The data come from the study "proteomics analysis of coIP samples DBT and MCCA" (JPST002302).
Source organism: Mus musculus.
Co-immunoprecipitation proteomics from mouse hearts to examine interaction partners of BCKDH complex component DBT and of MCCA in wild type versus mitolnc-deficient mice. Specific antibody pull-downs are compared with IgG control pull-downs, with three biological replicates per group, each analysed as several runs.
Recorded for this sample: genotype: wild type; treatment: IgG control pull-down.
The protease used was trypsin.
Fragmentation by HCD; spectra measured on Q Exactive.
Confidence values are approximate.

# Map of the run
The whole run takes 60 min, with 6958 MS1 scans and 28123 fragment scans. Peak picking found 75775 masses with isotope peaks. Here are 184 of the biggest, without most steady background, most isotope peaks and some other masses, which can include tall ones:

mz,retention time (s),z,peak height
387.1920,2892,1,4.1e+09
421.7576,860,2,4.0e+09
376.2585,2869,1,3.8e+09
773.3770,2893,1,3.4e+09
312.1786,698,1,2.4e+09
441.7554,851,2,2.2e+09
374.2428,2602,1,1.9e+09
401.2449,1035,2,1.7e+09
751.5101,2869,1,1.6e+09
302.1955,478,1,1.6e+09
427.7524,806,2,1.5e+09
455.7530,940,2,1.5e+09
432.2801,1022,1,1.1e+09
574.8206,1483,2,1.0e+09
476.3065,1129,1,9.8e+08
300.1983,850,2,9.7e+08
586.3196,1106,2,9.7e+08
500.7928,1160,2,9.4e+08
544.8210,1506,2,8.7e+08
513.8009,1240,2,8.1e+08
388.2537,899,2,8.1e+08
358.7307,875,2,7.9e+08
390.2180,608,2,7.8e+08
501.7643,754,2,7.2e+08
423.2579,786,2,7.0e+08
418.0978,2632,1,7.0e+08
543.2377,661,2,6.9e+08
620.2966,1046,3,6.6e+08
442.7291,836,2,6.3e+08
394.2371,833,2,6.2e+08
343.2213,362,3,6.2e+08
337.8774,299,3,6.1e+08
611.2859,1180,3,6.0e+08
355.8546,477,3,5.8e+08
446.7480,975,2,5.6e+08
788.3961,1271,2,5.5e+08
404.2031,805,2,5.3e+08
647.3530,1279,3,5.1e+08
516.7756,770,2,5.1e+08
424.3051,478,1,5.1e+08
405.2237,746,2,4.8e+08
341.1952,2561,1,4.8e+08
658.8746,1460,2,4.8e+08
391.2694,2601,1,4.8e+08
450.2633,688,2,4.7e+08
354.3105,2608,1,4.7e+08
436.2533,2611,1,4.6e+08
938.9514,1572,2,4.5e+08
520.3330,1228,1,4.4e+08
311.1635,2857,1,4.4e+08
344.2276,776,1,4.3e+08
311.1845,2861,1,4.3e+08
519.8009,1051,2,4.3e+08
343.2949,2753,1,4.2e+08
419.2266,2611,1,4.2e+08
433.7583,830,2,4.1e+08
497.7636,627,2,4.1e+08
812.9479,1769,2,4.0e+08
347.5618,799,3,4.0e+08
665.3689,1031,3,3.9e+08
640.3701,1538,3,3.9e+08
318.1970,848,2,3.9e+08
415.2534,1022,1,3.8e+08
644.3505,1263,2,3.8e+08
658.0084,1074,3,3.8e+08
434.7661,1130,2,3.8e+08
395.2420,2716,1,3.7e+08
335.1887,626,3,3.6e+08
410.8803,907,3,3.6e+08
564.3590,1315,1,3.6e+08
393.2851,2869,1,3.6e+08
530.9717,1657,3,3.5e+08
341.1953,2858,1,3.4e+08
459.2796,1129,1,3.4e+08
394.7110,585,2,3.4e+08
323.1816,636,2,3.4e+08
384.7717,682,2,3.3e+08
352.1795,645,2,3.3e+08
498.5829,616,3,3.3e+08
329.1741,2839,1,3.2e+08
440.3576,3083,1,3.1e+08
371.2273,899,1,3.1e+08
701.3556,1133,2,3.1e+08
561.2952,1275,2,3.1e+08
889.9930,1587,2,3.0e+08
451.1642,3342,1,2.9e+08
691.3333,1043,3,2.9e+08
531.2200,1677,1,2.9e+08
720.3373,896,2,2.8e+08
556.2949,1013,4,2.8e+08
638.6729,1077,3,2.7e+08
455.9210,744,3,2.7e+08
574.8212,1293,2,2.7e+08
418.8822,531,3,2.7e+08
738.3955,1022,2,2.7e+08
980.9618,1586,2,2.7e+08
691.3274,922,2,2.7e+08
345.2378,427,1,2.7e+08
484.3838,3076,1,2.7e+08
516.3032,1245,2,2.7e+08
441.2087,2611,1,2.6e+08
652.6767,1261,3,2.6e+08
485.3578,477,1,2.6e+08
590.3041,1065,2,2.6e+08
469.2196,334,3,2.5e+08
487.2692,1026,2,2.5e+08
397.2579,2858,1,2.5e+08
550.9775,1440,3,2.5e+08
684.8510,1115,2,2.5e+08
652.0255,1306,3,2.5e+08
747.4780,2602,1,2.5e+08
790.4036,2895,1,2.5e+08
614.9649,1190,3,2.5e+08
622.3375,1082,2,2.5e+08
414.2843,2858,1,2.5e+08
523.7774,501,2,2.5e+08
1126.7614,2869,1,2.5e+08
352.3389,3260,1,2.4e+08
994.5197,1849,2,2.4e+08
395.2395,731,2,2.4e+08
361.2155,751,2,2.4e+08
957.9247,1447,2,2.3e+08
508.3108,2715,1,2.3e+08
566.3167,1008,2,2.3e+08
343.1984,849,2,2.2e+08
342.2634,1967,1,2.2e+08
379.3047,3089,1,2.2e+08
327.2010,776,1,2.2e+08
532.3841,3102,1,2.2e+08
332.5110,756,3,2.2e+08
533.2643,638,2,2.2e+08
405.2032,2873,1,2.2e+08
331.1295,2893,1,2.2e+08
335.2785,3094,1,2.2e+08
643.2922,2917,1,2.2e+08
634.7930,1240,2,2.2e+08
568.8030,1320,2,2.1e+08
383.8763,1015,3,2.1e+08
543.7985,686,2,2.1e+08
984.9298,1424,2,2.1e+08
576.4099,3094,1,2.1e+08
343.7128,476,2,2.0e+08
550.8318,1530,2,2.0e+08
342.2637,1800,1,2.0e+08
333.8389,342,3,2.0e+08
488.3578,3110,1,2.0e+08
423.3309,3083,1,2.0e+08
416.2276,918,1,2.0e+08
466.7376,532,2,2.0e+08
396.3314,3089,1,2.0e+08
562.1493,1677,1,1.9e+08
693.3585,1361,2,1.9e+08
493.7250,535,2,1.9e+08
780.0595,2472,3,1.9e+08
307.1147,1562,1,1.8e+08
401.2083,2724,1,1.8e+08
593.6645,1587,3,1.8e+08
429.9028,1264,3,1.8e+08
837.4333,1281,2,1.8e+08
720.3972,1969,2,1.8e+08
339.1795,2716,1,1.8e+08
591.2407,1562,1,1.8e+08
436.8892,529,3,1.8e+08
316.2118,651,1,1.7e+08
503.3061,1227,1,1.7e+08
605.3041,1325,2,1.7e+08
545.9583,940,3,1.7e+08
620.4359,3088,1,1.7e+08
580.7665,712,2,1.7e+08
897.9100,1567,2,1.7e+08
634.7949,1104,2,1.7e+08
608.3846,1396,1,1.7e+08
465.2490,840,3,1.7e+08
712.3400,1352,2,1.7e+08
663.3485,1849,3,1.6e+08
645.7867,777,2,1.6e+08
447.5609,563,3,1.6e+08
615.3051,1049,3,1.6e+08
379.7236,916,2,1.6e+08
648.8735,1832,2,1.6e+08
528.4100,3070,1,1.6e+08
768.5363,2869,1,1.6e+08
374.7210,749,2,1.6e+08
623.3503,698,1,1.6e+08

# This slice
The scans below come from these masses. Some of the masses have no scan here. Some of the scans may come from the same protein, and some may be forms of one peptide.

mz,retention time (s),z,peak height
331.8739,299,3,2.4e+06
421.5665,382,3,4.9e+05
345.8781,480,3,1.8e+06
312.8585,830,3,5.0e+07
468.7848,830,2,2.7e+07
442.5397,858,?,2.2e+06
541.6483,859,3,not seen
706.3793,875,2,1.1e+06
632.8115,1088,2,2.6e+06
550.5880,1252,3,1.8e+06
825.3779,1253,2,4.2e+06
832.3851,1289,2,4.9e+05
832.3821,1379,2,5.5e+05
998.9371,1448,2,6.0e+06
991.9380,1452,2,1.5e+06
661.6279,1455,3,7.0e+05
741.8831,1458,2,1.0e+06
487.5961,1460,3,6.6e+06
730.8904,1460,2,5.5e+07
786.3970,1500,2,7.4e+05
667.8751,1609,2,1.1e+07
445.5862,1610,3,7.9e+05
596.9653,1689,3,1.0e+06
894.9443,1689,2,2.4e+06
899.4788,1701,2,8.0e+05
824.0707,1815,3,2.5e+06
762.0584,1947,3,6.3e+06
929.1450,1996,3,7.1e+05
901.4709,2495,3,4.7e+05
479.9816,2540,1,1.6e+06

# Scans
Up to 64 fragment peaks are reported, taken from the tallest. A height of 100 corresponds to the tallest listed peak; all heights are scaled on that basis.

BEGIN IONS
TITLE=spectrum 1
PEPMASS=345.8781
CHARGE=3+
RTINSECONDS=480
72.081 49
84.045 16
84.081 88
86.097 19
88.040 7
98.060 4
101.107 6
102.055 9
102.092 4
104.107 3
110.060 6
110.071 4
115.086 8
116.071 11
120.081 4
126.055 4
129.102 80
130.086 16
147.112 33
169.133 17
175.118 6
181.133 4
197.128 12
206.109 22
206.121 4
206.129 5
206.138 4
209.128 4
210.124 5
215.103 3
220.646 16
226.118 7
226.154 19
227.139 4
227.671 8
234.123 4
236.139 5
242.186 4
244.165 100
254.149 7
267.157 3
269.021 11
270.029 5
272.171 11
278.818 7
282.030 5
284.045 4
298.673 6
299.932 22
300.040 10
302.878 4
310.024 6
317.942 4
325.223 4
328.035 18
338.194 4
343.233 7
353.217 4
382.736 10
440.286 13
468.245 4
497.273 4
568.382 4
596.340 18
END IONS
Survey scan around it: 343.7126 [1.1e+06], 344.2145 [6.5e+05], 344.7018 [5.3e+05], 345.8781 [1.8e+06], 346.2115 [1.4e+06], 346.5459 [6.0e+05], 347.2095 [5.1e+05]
Peptide call: no peptide assigned

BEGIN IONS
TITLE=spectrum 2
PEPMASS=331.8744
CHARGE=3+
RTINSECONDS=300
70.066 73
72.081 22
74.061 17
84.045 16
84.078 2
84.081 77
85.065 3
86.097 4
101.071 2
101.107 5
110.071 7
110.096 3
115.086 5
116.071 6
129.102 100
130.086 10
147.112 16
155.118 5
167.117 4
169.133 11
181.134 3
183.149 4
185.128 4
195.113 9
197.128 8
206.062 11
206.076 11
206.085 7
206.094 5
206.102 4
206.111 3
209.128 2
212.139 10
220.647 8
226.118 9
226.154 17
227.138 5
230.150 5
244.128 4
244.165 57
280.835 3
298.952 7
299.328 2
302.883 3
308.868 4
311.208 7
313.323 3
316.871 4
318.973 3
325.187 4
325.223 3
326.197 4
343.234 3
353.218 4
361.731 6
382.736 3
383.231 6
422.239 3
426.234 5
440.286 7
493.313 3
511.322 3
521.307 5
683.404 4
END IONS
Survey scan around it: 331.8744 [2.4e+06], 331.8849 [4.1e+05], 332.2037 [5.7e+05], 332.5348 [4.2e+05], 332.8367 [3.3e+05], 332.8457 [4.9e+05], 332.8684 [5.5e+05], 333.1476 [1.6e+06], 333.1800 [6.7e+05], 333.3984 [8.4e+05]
Peptide call: KKPEAPPVK (0.60) / KKPEAPVPK (0.35)
From: Titin (Ttn, A2ASS6), if the peptide is right
Fragment annotation (best match): {"y1 +K": 147.112, "y1(2+)": 74.061, "y3 +PV": 343.234, "y4 +P": 440.286, "y4(2+)": 220.647, "y5 +A": 511.322, "b2(2+) +KK": 129.102, "b6(2+)": 326.197, "y1-NH3": 130.086, "y3-H2O": 325.223, "a1": 101.107, "int. KPEA": 426.234, "imm(P)": 70.066, "imm(V)": 72.081, "imm(E-H2O)": 84.045, "imm(K-NH3)": 84.081}

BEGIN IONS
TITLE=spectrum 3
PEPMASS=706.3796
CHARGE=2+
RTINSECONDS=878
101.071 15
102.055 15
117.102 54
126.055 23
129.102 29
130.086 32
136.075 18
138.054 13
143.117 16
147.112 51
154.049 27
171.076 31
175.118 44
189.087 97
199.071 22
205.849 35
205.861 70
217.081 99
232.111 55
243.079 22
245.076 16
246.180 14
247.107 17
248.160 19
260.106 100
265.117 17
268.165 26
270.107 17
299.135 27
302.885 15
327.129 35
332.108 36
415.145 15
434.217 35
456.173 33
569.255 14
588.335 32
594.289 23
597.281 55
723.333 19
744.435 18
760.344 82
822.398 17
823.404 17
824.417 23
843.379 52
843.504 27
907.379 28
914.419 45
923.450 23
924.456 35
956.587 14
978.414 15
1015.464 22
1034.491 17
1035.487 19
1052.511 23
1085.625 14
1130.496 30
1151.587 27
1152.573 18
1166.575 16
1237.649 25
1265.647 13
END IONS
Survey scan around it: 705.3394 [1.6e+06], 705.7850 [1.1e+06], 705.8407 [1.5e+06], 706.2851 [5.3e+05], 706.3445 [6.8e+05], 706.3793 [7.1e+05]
Peptide call: (+26.02)-DGQELQIADRIK (0.65)
From: Titin (Ttn, A2ASS6), if the peptide is right
Fragment annotation: {"y1 +K": 147.112, "y7": 843.504, "y8 +L": 956.587, "y9 +E": 1085.625, "b2 +(+26.02)-DG": 199.071, "b3 +Q": 327.129, "b4 +E": 456.173, "b5 +L": 569.255, "b11": 1265.647, "y1-H2O": 129.102, "y1-NH3": 130.086, "a2": 171.076, "a3": 299.135, "a11": 1237.649, "imm(Q)": 101.071, "imm(E)": 102.055}

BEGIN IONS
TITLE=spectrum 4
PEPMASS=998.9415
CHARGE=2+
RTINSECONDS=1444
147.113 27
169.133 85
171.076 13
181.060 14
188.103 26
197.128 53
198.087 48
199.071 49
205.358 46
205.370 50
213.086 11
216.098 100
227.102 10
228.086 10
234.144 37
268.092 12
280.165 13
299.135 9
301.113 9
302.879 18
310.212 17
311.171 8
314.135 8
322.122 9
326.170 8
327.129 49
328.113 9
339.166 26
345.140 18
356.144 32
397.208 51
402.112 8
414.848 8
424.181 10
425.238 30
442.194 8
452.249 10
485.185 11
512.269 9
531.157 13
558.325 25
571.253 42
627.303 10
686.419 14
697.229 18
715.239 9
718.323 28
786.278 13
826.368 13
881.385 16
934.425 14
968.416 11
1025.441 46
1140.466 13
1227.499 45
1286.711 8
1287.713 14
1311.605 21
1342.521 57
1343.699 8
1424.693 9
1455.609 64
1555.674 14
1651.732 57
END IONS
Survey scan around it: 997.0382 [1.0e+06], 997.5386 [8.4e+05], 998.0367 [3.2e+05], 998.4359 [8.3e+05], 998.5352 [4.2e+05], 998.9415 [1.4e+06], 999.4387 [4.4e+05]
Peptide call: NTQ(+0.98)PIM(+15.99)DTDGSYFIYSK (0.80)
From: a variant or close relative of Anti-H5N1 hemagglutinin monoclonal anitbody H5M9 heavy chain (U5LP42), if the peptide is right
Fragment annotation: {"y1 +K": 147.113, "y2 +S": 234.144, "y3 +Y": 397.208, "b2 +NT": 216.098, "b3 +Q(+0.98)": 345.140, "b4 +P": 442.194, "b2-H2O": 198.087, "b2-NH3": 199.071, "b3-H2O": 327.129, "b3-NH3": 328.113, "b4-H2O": 424.181, "a2": 188.103}

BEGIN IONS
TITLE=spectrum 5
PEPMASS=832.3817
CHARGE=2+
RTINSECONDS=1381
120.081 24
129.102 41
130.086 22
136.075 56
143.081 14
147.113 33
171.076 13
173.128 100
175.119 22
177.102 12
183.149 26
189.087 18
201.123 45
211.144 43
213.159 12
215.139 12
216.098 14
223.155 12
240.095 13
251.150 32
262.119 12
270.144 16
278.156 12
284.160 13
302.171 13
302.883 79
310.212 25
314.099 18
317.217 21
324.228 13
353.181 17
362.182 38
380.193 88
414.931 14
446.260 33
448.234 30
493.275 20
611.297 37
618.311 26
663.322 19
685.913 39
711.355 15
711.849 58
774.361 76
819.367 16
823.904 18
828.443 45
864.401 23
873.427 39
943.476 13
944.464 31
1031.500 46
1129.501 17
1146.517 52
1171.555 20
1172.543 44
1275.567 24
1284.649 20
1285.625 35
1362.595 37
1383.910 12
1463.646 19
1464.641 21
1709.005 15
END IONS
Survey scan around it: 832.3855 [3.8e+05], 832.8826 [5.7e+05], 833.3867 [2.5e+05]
Peptide call: SLTSEDSAVYYC(+71.04)VR (0.75)
From: Anti-H5N1 hemagglutinin monoclonal anitbody H5M9 heavy chain (U5LP42), if the peptide is right
Fragment annotation: {"y1 +R": 175.119, "y3 +C(+71.04)V": 448.234, "y4 +Y": 611.297, "y5 +Y": 774.361, "y6 +V": 873.427, "y7 +A": 944.464, "y8 +S": 1031.500, "y9 +D": 1146.517, "y10 +E": 1275.567, "y11 +S": 1362.595, "y12 +T": 1463.646, "b2 +SL": 201.123, "b3 +T": 302.171, "y9-NH3": 1129.501, "b3-H2O": 284.160, "a2": 173.128, "imm(Y)": 136.075, "y12 iso1": 1464.641}

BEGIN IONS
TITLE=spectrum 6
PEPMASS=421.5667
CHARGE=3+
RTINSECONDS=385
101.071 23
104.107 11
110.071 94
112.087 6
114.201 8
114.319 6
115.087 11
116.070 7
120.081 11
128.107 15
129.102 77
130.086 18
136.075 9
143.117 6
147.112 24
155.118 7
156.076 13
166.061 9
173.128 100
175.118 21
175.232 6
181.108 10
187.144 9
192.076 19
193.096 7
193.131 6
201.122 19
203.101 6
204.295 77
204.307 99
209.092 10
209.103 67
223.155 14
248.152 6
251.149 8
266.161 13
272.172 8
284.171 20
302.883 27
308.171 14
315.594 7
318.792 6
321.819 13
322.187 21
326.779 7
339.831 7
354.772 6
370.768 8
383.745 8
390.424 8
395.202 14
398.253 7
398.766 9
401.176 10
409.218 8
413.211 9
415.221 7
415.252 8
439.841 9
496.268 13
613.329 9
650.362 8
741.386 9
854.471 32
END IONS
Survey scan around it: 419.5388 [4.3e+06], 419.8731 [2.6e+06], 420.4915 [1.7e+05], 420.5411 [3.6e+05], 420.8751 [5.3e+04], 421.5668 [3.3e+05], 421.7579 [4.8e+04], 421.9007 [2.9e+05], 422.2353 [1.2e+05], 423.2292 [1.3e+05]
Peptide call: TVAHIQTVQ(+0.98)HK (0.99)
From: Long-chain specific acyl-CoA dehydrogenase, mitochondrial (Acadl, P51174)
Fragment annotation: {"y1 +K": 147.112, "y2 +H": 284.171, "y3 +Q(+0.98)": 413.211, "y5 +TV": 613.329, "y6 +Q": 741.386, "y7 +I": 854.471, "y8(2+) +H": 496.268, "b2 +TV": 201.122, "b4 +AH": 409.218, "b6 +IQ": 650.362, "y1-H2O": 129.102, "y1-NH3": 130.086, "y2-H2O": 266.161, "y3-H2O": 395.202, "a2": 173.128, "int. VAH": 308.171, "int. AHI": 322.187, "imm(Q)": 101.071, "imm(H)": 110.071}

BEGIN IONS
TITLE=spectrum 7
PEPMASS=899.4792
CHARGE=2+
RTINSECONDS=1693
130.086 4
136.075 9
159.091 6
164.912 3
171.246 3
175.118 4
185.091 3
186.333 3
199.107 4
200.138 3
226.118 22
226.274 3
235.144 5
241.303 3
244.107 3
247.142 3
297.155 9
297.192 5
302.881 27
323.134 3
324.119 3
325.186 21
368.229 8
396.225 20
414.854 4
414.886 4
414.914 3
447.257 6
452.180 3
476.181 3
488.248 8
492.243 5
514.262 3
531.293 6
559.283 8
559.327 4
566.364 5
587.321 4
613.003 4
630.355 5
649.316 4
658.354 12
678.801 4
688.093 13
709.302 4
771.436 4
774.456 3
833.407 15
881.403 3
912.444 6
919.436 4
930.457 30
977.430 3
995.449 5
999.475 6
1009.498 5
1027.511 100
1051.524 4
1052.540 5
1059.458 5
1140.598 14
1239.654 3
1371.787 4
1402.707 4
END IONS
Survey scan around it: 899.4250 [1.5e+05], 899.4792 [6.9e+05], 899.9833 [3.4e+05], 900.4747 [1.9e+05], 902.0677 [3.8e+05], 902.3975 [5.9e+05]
Peptide call: unidentified

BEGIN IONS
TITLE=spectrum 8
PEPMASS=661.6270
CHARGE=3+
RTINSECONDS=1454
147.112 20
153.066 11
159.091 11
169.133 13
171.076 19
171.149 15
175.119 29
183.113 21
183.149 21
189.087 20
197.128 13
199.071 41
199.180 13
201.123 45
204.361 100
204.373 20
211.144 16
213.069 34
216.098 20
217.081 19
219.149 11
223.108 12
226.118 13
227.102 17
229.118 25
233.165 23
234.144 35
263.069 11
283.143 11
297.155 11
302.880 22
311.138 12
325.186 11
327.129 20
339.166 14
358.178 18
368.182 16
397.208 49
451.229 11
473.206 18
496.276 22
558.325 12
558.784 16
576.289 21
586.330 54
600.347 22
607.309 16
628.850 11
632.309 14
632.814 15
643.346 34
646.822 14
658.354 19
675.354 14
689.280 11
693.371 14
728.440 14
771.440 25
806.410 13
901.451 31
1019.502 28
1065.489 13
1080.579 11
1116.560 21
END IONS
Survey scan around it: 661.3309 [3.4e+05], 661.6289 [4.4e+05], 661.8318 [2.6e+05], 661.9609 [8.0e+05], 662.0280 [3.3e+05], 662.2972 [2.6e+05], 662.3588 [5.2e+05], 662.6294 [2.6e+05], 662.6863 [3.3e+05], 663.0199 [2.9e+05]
Peptide call: N(+0.98)TQPIM(+15.99)DTDGSYFVYSK (0.85) / NTQ(+0.98)PIM(+15.99)DTDGSYFVYSK (0.15)
From: Anti-H5N1 hemagglutinin monoclonal anitbody H5M9 heavy chain (U5LP42)
Fragment annotation (best match): {"y1 +K": 147.112, "y2 +S": 234.144, "y3 +Y": 397.208, "y4 +V": 496.276, "y5 +F": 643.346, "y6 +Y": 806.410, "y9 +DGS": 1065.489, "b2 +N(+0.98)T": 217.081, "b2-H2O": 199.071, "b3-H2O": 327.129, "a2": 189.087, "int. PIM(+15.99)": 358.178, "int. PIM(+15.99)D": 473.206, "int. PIM(+15.99)DTD": 689.280}

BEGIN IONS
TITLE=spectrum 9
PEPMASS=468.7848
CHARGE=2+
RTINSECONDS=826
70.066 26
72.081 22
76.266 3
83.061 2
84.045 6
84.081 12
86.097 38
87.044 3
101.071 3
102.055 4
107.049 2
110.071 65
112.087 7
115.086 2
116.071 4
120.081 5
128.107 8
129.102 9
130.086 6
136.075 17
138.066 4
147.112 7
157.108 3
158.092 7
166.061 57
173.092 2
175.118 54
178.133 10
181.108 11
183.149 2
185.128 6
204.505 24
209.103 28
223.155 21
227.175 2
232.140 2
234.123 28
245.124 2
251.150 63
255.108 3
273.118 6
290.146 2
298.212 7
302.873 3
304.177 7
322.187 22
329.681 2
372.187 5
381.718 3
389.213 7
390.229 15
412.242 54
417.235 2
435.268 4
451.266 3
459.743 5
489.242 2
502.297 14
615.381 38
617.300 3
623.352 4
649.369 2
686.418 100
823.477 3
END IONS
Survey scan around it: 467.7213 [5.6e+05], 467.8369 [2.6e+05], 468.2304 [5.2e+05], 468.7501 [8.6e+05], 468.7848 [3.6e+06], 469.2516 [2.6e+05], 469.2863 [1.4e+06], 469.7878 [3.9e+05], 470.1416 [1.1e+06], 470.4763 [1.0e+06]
Peptide call: IHALLVDR (0.99)
From: Sarcalumenin (Srl, Q7TQ48)
Fragment annotation: {"y1 +R": 175.118, "y2 +D": 290.146, "y3 +V": 389.213, "y4 +L": 502.297, "y5 +L": 615.381, "y6 +A": 686.418, "y7 +H": 823.477, "y7(2+)": 412.242, "b2 +IH": 251.150, "b3 +A": 322.187, "b4 +L": 435.268, "y1-H2O": 157.108, "y1-NH3": 158.092, "y2-NH3": 273.118, "y3-NH3": 372.187, "b3-H2O": 304.177, "a2": 223.155, "int. HA-CO": 181.108, "int. AL": 185.128, "int. HA": 209.103, "int. LL": 227.175, "int. ALL": 298.212, "imm(V)": 72.081, "imm(L/I)": 86.097, "imm(H)": 110.071, "imm(R-NH3)": 112.087}

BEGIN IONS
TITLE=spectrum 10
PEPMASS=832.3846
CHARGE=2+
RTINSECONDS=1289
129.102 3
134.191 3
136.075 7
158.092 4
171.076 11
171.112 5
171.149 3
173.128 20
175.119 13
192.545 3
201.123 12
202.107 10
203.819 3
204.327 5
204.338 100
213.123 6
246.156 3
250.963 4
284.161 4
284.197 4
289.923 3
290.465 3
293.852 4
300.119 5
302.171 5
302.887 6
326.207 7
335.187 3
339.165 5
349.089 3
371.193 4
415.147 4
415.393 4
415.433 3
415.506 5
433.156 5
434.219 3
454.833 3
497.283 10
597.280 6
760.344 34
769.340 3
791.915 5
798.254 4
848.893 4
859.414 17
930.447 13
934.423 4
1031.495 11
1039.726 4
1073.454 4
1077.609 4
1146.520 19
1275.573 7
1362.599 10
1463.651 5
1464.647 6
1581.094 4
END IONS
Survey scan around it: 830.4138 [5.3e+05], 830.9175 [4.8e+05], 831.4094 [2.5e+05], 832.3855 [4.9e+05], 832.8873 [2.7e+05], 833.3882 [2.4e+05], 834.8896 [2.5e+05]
Peptide call: no reliable match

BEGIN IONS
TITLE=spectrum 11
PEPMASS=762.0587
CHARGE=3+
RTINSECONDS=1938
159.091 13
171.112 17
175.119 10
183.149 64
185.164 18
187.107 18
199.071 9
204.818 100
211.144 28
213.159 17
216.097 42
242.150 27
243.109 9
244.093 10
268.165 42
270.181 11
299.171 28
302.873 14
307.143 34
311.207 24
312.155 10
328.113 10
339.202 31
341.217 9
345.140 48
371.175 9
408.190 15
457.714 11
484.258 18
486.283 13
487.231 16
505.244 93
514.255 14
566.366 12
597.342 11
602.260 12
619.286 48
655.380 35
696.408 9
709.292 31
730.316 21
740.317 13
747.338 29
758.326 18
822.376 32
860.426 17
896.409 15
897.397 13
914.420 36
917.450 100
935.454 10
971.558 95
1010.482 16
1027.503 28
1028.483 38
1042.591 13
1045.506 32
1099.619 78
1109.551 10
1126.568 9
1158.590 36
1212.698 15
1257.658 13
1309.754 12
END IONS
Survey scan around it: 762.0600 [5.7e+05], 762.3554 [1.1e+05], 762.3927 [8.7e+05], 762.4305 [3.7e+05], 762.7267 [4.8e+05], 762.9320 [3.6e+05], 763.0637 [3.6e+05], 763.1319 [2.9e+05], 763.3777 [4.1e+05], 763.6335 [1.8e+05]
Peptide call: unknown

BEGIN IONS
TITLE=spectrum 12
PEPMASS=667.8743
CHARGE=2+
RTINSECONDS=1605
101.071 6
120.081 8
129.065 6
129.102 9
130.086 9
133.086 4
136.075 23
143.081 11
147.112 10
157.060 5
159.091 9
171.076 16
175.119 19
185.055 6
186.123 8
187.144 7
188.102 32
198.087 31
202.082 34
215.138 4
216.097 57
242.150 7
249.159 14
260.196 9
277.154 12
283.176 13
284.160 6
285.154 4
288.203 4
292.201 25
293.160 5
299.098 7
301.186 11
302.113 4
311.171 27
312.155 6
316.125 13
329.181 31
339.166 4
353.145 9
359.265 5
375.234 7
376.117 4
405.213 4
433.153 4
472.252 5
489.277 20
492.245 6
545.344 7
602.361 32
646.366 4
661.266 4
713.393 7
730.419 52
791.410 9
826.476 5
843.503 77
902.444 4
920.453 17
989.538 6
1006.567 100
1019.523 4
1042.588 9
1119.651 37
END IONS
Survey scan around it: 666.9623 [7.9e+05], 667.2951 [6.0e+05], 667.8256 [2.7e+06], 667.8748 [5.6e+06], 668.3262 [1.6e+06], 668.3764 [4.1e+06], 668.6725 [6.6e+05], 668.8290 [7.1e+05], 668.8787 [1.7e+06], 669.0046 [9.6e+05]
Peptide call: NTLQKDIFSIR (0.99)
From: Immunity-related GTPase family M protein 3 (Igtp, Q9DCE9)
Fragment annotation: {"y1 +R": 175.119, "y2 +I": 288.203, "y3 +S": 375.234, "y8": 1006.567, "y9 +L": 1119.651, "b2 +NT": 216.097, "b3 +L": 329.181, "y8-NH3": 989.538, "b2-H2O": 198.087, "b3-H2O": 311.171, "b3-NH3": 312.155, "b8-NH3(2+)": 472.252, "a2": 188.102, "a3": 301.186, "imm(Q)": 101.071, "imm(F)": 120.081}
Likely also present: SNNVEMDWVLK (2+, m/z 667.82): y1 147.112, b2 202.082, y2 260.196, b3 316.125, y3 359.265, y4 545.344, y6 791.410, y7 920.453, y8 1019.523

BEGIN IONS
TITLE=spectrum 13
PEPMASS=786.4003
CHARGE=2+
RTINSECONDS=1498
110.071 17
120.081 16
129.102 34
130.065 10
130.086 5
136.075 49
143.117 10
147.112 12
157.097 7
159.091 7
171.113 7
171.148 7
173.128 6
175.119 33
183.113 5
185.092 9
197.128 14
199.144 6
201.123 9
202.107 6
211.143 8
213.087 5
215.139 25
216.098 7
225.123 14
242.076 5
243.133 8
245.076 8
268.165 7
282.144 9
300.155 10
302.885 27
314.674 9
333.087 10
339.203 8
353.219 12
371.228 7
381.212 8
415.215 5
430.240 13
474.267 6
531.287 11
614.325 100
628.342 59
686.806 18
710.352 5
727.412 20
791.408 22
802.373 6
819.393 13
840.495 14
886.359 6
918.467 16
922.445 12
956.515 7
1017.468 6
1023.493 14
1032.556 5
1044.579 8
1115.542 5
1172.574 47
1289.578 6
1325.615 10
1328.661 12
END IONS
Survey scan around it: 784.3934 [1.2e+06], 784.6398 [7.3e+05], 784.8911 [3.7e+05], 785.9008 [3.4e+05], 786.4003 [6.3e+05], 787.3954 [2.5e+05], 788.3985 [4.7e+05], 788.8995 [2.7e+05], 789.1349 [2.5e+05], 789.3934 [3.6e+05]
Peptide call: EIGVGC(+57.02)DLLPSPTGR as its M+1 isotope (0.99)
From: Myocardial zonula adherens protein (Myzap, Q3UIJ9)
Fragment annotation: {"y1 +R": 175.119, "y4 +PTG": 430.240, "y6 +PS": 614.325, "y7 +L": 727.412, "y8 +L": 840.495, "y10 +C(+57.02)D": 1115.542, "y11 +G": 1172.574, "y13 +GV": 1328.661, "b2 +EI": 243.133, "b3 +G": 300.155, "b2-H2O": 225.123, "b3-H2O": 282.144, "b4-H2O": 381.212, "a2": 215.139, "int. GC(+57.02)D": 333.087}

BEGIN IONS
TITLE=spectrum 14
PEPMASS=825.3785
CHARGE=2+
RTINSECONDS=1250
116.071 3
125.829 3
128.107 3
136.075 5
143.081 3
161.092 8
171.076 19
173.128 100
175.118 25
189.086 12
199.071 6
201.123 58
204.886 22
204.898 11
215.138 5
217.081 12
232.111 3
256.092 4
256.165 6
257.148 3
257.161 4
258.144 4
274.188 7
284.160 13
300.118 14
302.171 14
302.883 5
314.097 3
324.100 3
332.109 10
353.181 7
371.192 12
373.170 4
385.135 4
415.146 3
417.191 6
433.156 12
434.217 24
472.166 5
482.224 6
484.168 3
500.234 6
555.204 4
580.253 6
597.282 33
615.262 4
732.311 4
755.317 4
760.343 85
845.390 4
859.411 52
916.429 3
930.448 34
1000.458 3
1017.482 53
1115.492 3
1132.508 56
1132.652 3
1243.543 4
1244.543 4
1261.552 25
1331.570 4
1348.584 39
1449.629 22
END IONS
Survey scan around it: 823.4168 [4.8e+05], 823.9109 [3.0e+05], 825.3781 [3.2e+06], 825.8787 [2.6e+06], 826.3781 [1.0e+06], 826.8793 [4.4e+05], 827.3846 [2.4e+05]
Peptide call: SLTSEDSAVYYC(+57.02)VR (0.99)
From: Anti-H5N1 hemagglutinin monoclonal anitbody H5M9 heavy chain (U5LP42)
Fragment annotation: {"y1 +R": 175.118, "y2 +V": 274.188, "y3 +C(+57.02)": 434.217, "y4 +Y": 597.282, "y5 +Y": 760.343, "y6 +V": 859.411, "y7 +A": 930.448, "y8 +S": 1017.482, "y9 +D": 1132.508, "y10 +E": 1261.552, "y11 +S": 1348.584, "y12 +T": 1449.629, "b2 +SL": 201.123, "b3 +T": 302.171, "y2-NH3": 257.161, "y3-NH3": 417.191, "y4-NH3": 580.253, "y8-NH3": 1000.458, "y10-H2O": 1243.543, "b3-H2O": 284.160, "b4-H2O": 371.192, "b5-H2O": 500.234, "b6-H2O": 615.262, "a2": 173.128, "int. TS-CO": 161.092, "int. TS-H2O": 171.076, "int. TS": 189.086, "int. SE-H2O": 199.071, "int. LT": 215.138, "int. SE": 217.081, "int. SAV": 258.144, "int. SED-H2O": 314.097, "int. YC(+57.02)": 324.100, "int. SED": 332.109, "int. DSAV": 373.170, "int. TSED": 433.156, "imm(Y)": 136.075, "y10-H2O iso1": 1244.543}

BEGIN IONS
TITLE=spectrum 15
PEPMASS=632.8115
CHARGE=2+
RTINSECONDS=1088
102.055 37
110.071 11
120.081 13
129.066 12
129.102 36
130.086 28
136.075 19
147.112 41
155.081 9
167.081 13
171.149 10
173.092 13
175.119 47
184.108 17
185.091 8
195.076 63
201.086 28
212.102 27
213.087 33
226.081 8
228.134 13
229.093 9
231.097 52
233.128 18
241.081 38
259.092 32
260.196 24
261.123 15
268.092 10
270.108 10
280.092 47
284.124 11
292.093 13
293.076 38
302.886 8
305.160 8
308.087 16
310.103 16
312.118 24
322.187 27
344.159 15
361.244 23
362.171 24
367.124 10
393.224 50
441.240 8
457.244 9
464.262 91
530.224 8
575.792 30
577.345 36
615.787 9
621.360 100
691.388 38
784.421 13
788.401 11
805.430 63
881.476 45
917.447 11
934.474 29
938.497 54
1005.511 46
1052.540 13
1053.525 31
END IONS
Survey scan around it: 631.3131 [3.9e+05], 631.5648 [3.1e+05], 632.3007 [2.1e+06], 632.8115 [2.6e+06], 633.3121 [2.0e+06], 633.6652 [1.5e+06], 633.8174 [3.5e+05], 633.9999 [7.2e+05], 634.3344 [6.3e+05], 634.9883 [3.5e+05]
Peptide call: NPN(+0.98)GPYPYTLK (0.98)
From: Heterogeneous nuclear ribonucleoprotein L (Hnrnpl, Q8R081)
Fragment annotation: {"y1 +K": 147.112, "y2 +L": 260.196, "y3 +T": 361.244, "y5 +PY": 621.360, "y6 +Y": 784.421, "y7 +P": 881.476, "y7(2+)": 441.240, "y8 +G": 938.497, "y9 +N(+0.98)": 1053.525, "y10(2+) +P": 575.792, "b2 +NP": 212.102, "y1-H2O": 129.102, "y1-NH3": 130.086, "b2-NH3": 195.076, "b3-NH3": 310.103, "b4-NH3": 367.124, "a2": 184.108, "int. PN(+0.98)G": 270.108, "int. PYT-H2O": 344.159, "int. PYT": 362.171, "int. PN(+0.98)GPY": 530.224, "imm(Y)": 136.075}

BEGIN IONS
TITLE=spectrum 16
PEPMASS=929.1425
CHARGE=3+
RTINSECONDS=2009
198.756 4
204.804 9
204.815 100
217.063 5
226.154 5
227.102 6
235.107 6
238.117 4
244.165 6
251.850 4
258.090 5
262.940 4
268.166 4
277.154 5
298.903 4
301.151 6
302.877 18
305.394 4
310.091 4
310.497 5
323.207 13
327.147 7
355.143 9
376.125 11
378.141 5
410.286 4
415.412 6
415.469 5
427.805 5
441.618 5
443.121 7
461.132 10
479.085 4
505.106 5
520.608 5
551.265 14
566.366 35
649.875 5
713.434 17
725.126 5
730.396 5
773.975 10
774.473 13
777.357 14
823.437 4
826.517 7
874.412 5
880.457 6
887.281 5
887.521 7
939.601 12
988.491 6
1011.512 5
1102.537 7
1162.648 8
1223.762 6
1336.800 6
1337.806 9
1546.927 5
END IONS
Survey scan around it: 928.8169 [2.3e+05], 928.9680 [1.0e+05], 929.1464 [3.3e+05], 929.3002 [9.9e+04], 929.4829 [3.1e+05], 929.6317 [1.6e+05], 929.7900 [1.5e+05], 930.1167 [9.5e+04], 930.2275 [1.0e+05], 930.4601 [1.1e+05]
Peptide call: FSPTDFLAKMEGANIQPNRVTYQR as its M+2 isotope (0.60)
From: Leucine-rich PPR motif-containing protein, mitochondrial (Lrpprc, Q6PB66), if the peptide is right
Fragment annotation: {"y12(2+)": 730.396, "y14(2+) +EG": 823.437, "y17(2+) +AKM": 988.491, "b2 +FS": 235.107}

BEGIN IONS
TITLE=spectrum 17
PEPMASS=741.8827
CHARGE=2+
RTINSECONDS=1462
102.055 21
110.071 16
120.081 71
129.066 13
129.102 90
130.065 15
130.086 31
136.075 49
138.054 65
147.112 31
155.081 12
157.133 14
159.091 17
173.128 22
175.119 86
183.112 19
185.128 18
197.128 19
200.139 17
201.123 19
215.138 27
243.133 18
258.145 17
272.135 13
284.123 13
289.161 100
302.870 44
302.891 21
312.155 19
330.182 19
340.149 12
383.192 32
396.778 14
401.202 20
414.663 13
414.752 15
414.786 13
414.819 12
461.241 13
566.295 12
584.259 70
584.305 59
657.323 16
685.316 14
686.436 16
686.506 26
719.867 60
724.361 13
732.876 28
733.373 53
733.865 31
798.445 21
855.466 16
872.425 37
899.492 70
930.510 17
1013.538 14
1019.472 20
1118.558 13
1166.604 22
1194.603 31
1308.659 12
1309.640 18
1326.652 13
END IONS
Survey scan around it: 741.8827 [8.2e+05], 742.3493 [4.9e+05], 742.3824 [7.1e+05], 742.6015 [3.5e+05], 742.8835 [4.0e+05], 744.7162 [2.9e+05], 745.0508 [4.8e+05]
Peptide call: VTFVDTPGIIENR plus a sodium ion in place of a proton (+21.982 Da), site not determined (0.40)
From: Sarcalumenin (Srl, Q7TQ48), if the peptide is right
Fragment annotation: {"y1 +R": 175.119, "y2 +N": 289.161, "y7": 798.445, "y8 +T": 899.492, "b2 +VT": 201.123, "b6": 685.316, "b11": 1194.603, "y2-NH3": 272.135, "y9-NH3": 1019.472, "b2-H2O": 183.112, "b3-H2O": 330.182, "a2": 173.128, "a6": 657.323, "a11": 1166.604, "prec-H2O(2+)": 732.876, "prec-NH3(2+)": 733.373, "imm(E)": 102.055, "imm(F)": 120.081}

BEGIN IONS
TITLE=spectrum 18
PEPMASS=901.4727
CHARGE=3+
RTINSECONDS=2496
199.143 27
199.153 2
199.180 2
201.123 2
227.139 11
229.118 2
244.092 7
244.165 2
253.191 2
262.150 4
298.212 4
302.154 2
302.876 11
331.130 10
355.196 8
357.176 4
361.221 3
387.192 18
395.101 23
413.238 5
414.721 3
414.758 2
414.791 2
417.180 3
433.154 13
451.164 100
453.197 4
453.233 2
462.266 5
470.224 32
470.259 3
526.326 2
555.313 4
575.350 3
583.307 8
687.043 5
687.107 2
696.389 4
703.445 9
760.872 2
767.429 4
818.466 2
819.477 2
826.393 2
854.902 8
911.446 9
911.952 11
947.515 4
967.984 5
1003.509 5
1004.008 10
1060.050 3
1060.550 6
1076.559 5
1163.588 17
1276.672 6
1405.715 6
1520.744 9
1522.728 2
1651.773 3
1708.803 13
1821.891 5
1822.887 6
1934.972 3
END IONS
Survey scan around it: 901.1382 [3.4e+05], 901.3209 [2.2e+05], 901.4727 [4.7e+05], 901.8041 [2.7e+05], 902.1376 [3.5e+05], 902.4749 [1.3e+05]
Peptide call: FEIKITFRPDSADGMLLYNGQKR as its M+3 isotope (0.60)
From: Basement membrane-specific heparan sulfate proteoglycan core protein (Hspg2, Q05793), if the peptide is right
Fragment annotation: {"b12": 1405.715, "b13 +D": 1520.744, "b13(2+)": 760.872, "b15 +GM": 1708.803, "b15(2+)": 854.902, "b16 +L": 1821.891, "b16(2+)": 911.446, "b17 +L": 1934.972, "b17(2+)": 967.984, "b16(2+) iso1": 911.952, "b16 iso1": 1822.887}

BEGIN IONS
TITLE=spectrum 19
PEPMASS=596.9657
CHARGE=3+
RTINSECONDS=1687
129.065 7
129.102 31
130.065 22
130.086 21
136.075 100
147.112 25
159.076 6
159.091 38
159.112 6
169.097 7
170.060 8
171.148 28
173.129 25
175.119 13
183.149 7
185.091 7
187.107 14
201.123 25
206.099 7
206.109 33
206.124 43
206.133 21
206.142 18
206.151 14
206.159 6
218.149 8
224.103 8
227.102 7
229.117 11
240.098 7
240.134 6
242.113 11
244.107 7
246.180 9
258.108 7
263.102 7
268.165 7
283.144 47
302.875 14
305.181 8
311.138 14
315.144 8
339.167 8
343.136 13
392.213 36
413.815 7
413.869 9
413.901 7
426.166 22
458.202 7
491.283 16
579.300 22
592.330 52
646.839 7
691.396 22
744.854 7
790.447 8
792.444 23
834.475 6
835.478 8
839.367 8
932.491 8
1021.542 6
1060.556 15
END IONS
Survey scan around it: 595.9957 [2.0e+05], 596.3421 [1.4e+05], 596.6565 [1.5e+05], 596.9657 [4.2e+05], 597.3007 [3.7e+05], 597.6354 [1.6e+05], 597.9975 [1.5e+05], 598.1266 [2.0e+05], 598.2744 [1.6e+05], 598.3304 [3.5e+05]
Peptide call: YFDVWGAGTTVTVSSAK (0.99)
From: Anti-H5N1 hemagglutinin monoclonal anitbody H5M9 heavy chain (U5LP42)
Fragment annotation: {"y1 +K": 147.112, "y2 +A": 218.149, "y3 +S": 305.181, "y4 +S": 392.213, "y5 +V": 491.283, "y6 +T": 592.330, "y7 +V": 691.396, "y8 +T": 792.444, "y11 +AGT": 1021.542, "b2 +YF": 311.138, "b3 +D": 426.166, "b7": 839.367, "y1-H2O": 129.102, "y1-NH3": 130.086, "y2-NH3": 201.123, "y12-H2O": 1060.556, "a2": 283.144, "int. GA": 129.065, "int. GT": 159.076, "int. VS-CO": 159.112, "int. VS-H2O": 169.097, "int. VS": 187.107, "int. WG": 244.107, "int. FD": 263.102, "int. WGA": 315.144, "int. DVWG": 458.202, "imm(Y)": 136.075, "imm(W)": 159.091}

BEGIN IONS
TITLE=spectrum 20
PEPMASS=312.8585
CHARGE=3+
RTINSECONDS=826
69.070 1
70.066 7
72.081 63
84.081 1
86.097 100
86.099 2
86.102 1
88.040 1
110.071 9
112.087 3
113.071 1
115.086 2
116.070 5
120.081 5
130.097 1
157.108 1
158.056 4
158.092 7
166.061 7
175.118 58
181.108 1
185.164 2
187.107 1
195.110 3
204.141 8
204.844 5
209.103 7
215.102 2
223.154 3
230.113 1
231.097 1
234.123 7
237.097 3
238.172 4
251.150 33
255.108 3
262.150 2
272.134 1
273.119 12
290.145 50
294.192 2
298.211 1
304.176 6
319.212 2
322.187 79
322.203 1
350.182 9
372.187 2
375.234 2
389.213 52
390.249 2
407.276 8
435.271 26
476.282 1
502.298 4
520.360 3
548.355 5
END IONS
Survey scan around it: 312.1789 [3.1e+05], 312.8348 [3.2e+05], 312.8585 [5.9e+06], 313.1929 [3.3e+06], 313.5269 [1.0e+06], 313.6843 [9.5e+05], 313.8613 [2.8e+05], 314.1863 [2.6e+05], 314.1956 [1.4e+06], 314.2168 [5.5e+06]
The same neutral mass as scan 9, at another charge and at about the same time. Shared peaks include that scan's b2, b3, b4, y1, y2, y3 and y4.
Peptide call: IHALLVDR (0.99)
From: Sarcalumenin (Srl, Q7TQ48)
Fragment annotation: {"y1 +R": 175.118, "y2 +D": 290.145, "y3 +V": 389.213, "y3(2+)": 195.110, "y4 +L": 502.298, "b2 +IH": 251.150, "b3 +A": 322.187, "b4 +L": 435.271, "b5 +L": 548.355, "y1-H2O": 157.108, "y1-NH3": 158.092, "y2-H2O": 272.134, "y2-NH3": 273.119, "y3-NH3": 372.187, "b3-H2O": 304.176, "a2": 223.154, "a3": 294.192, "a4": 407.276, "a5": 520.360, "int. HA-CO": 181.108, "int. VD-CO": 187.107, "int. HA": 209.103, "int. VD": 215.102, "int. ALL": 298.211, "imm(V)": 72.081, "imm(L/I)": 86.097, "imm(D)": 88.040, "imm(H)": 110.071, "imm(R-NH3)": 112.087}

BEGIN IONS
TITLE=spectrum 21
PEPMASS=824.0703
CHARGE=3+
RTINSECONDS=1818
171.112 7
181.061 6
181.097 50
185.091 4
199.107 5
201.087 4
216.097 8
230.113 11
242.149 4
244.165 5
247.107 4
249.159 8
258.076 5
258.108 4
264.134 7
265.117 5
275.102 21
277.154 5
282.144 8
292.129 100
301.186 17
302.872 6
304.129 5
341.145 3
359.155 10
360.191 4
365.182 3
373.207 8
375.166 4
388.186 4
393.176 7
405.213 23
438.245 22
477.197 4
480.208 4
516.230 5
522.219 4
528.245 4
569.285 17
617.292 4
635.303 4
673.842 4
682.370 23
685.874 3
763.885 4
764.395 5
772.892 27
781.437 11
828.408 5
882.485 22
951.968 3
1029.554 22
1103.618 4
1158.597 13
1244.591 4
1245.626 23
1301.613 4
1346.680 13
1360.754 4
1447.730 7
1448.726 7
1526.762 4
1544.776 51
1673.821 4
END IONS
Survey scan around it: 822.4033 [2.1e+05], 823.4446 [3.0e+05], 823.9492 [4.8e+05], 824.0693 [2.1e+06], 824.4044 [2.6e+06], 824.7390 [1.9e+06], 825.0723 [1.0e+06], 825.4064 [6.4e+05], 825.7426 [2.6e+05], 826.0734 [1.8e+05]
Peptide call: YQLYTGAEPTTSEFTVLMHGPK (0.99)
From: Sarcalumenin (Srl, Q7TQ48)
Fragment annotation: {"y2 +PK": 244.165, "y3 +G": 301.186, "y4 +H": 438.245, "y5 +M": 569.285, "y6 +L": 682.370, "y7 +V": 781.437, "y8 +T": 882.485, "y9 +F": 1029.554, "y10 +E": 1158.597, "y11 +S": 1245.626, "y12 +T": 1346.680, "y12(2+)": 673.842, "y13 +T": 1447.730, "y14 +P": 1544.776, "y14(2+)": 772.892, "y15 +E": 1673.821, "y18(2+) +TGA": 951.968, "b2 +YQ": 292.129, "b3 +L": 405.213, "y14-H2O": 1526.762, "y14-H2O(2+)": 763.885, "y15-H2O(2+)": 828.408, "b2-NH3": 275.102, "b3-NH3": 388.186, "a2": 264.134, "int. PT-CO": 171.112, "int. PT-H2O": 181.097, "int. PT": 199.107, "int. AE": 201.087, "int. TGA": 230.113, "int. QL": 242.149, "int. YT-H2O": 247.107, "int. LY-CO": 249.159, "int. GAE": 258.108, "int. YT": 265.117, "int. LY": 277.154, "int. TGAE": 359.155, "int. YTGA": 393.176, "int. PTTSE": 516.230, "y13 iso1": 1448.726}

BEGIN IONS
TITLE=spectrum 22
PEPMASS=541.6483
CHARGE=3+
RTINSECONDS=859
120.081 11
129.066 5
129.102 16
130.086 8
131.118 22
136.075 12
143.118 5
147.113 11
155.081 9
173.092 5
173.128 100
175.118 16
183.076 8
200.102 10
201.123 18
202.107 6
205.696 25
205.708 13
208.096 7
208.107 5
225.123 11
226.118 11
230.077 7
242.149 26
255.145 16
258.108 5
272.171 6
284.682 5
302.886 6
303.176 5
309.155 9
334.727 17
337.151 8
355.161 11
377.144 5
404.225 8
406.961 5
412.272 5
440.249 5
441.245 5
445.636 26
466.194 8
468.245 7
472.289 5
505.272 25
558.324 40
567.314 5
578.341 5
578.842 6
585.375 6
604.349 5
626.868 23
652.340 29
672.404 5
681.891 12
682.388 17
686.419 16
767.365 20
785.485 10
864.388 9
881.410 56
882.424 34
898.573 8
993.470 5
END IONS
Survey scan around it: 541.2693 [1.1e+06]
Peptide call: QAGLLTPDPRIRER as its M+1 isotope (0.30)
From: Small ribosomal subunit protein uS9m (Mrps9, Q9D7N3), if the peptide is right
Fragment annotation: {"y1 +R": 175.118, "y10(2+)": 626.868, "b2 +QA": 200.102, "b2-NH3": 183.076, "b6-NH3": 567.314}

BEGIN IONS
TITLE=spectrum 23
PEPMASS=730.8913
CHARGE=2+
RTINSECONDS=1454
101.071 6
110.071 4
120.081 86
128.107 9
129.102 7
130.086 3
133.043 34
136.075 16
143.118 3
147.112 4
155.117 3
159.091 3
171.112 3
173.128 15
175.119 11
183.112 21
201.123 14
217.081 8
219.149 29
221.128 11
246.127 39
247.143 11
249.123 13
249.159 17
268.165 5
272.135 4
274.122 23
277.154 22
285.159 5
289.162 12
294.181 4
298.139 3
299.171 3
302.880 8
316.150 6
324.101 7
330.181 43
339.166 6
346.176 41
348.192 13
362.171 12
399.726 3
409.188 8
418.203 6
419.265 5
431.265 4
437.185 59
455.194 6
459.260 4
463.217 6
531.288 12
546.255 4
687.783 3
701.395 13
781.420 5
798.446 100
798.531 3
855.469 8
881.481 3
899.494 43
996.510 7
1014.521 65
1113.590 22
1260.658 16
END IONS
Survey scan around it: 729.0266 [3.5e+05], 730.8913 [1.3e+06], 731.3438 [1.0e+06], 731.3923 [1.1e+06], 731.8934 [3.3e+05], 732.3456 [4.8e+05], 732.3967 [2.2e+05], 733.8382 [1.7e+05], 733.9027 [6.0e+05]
Peptide call: VTFVDTPGIIENR (0.99)
From: Sarcalumenin (Srl, Q7TQ48)
Fragment annotation: {"y1 +R": 175.119, "y2 +N": 289.162, "y3 +E": 418.203, "y4 +I": 531.288, "y6 +GI": 701.395, "y7 +P": 798.446, "y7(2+)": 399.726, "y8 +T": 899.494, "y9 +D": 1014.521, "y10 +V": 1113.590, "y11 +F": 1260.658, "b2 +VT": 201.123, "b3 +F": 348.192, "y2-NH3": 272.135, "y7-NH3": 781.420, "y8-H2O": 881.481, "y9-H2O": 996.510, "b2-H2O": 183.112, "b3-H2O": 330.181, "a2": 173.128, "int. GI-CO": 143.118, "int. GI": 171.112, "int. DT": 217.081, "int. FV-CO": 219.149, "int. TF-CO": 221.128, "int. FV": 247.143, "int. TF": 249.123, "int. PGI": 268.165, "int. VDT-H2O": 298.139, "int. VDT": 316.150, "int. FVD": 362.171, "int. TFVD": 463.217, "imm(F)": 120.081}

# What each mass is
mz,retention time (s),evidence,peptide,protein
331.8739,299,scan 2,KKPEAPPVK (uncertain),"Ttn, if the peptide is right"
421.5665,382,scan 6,TVAHIQTVQ(+0.98)HK,Acadl
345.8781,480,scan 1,no label,-
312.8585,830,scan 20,IHALLVDR,Srl
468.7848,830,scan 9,IHALLVDR,Srl
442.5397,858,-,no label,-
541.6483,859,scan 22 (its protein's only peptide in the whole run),QAGLLTPDPRIRER as its M+1 isotope (only a guess),"Mrps9, if the peptide is right (rests on one peptide)"
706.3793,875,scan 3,(+26.02)-DGQELQIADRIK (uncertain),"Ttn, if the peptide is right"
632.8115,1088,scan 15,NPN(+0.98)GPYPYTLK,Hnrnpl
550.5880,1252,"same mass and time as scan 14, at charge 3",SLTSEDSAVYYC(+57.02)VR,Anti-H5N1 hemagglutinin monoclonal anitbody H5M9 heavy chain (U5LP42)
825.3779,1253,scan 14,SLTSEDSAVYYC(+57.02)VR,Anti-H5N1 hemagglutinin monoclonal anitbody H5M9 heavy chain (U5LP42)
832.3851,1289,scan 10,no label,-
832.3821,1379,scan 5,SLTSEDSAVYYC(+71.04)VR (uncertain),"Anti-H5N1 hemagglutinin monoclonal anitbody H5M9 heavy chain (U5LP42), if the peptide is right"
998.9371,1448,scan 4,NTQ(+0.98)PIM(+15.99)DTDGSYFIYSK (uncertain),"a variant or close relative of Anti-H5N1 hemagglutinin monoclonal anitbody H5M9 heavy chain (U5LP42), if the peptide is right"
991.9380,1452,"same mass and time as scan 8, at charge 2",N(+0.98)TQPIM(+15.99)DTDGSYFVYSK (site uncertain),Anti-H5N1 hemagglutinin monoclonal anitbody H5M9 heavy chain (U5LP42)
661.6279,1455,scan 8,N(+0.98)TQPIM(+15.99)DTDGSYFVYSK (site uncertain),Anti-H5N1 hemagglutinin monoclonal anitbody H5M9 heavy chain (U5LP42)
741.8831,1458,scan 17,"VTFVDTPGIIENR plus a sodium ion in place of a proton (+21.982 Da), site not determined (only a guess)","Srl, if the peptide is right"
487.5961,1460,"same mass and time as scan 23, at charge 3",VTFVDTPGIIENR,Srl
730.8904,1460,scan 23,VTFVDTPGIIENR,Srl
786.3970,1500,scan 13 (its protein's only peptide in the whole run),EIGVGC(+57.02)DLLPSPTGR as its M+1 isotope,Myzap (rests on one peptide)
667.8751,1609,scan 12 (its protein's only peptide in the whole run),NTLQKDIFSIR,Igtp (rests on one peptide)
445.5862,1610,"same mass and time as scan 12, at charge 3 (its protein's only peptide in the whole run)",NTLQKDIFSIR,Igtp (rests on one peptide)
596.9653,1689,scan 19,YFDVWGAGTTVTVSSAK,Anti-H5N1 hemagglutinin monoclonal anitbody H5M9 heavy chain (U5LP42)
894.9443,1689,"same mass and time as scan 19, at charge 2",YFDVWGAGTTVTVSSAK,Anti-H5N1 hemagglutinin monoclonal anitbody H5M9 heavy chain (U5LP42)
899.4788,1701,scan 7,no label,-
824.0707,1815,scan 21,YQLYTGAEPTTSEFTVLMHGPK,Srl
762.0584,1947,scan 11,no label,-
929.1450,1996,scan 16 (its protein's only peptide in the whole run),FSPTDFLAKMEGANIQPNRVTYQR as its M+2 isotope (uncertain),"Lrpprc, if the peptide is right (rests on one peptide)"
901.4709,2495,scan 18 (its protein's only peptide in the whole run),FEIKITFRPDSADGMLLYNGQKR as its M+3 isotope (uncertain),"Hspg2, if the peptide is right (rests on one peptide)"
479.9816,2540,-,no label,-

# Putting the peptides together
- Scans 8, 14 and 19: 3 peptides of Anti-H5N1 hemagglutinin monoclonal anitbody H5M9 heavy chain (U5LP42). These scans cover residues 104-117, 125-141 and 409-425 of its 463 residues. Scans 4 and 5 may belong here too.
- Scans 9, 20, 21 and 23: 3 peptides of Sarcalumenin (Srl, Q7TQ48). These scans cover residues 120-141, 185-197 and 341-348 of its 472 residues. Scan 17 may belong here too.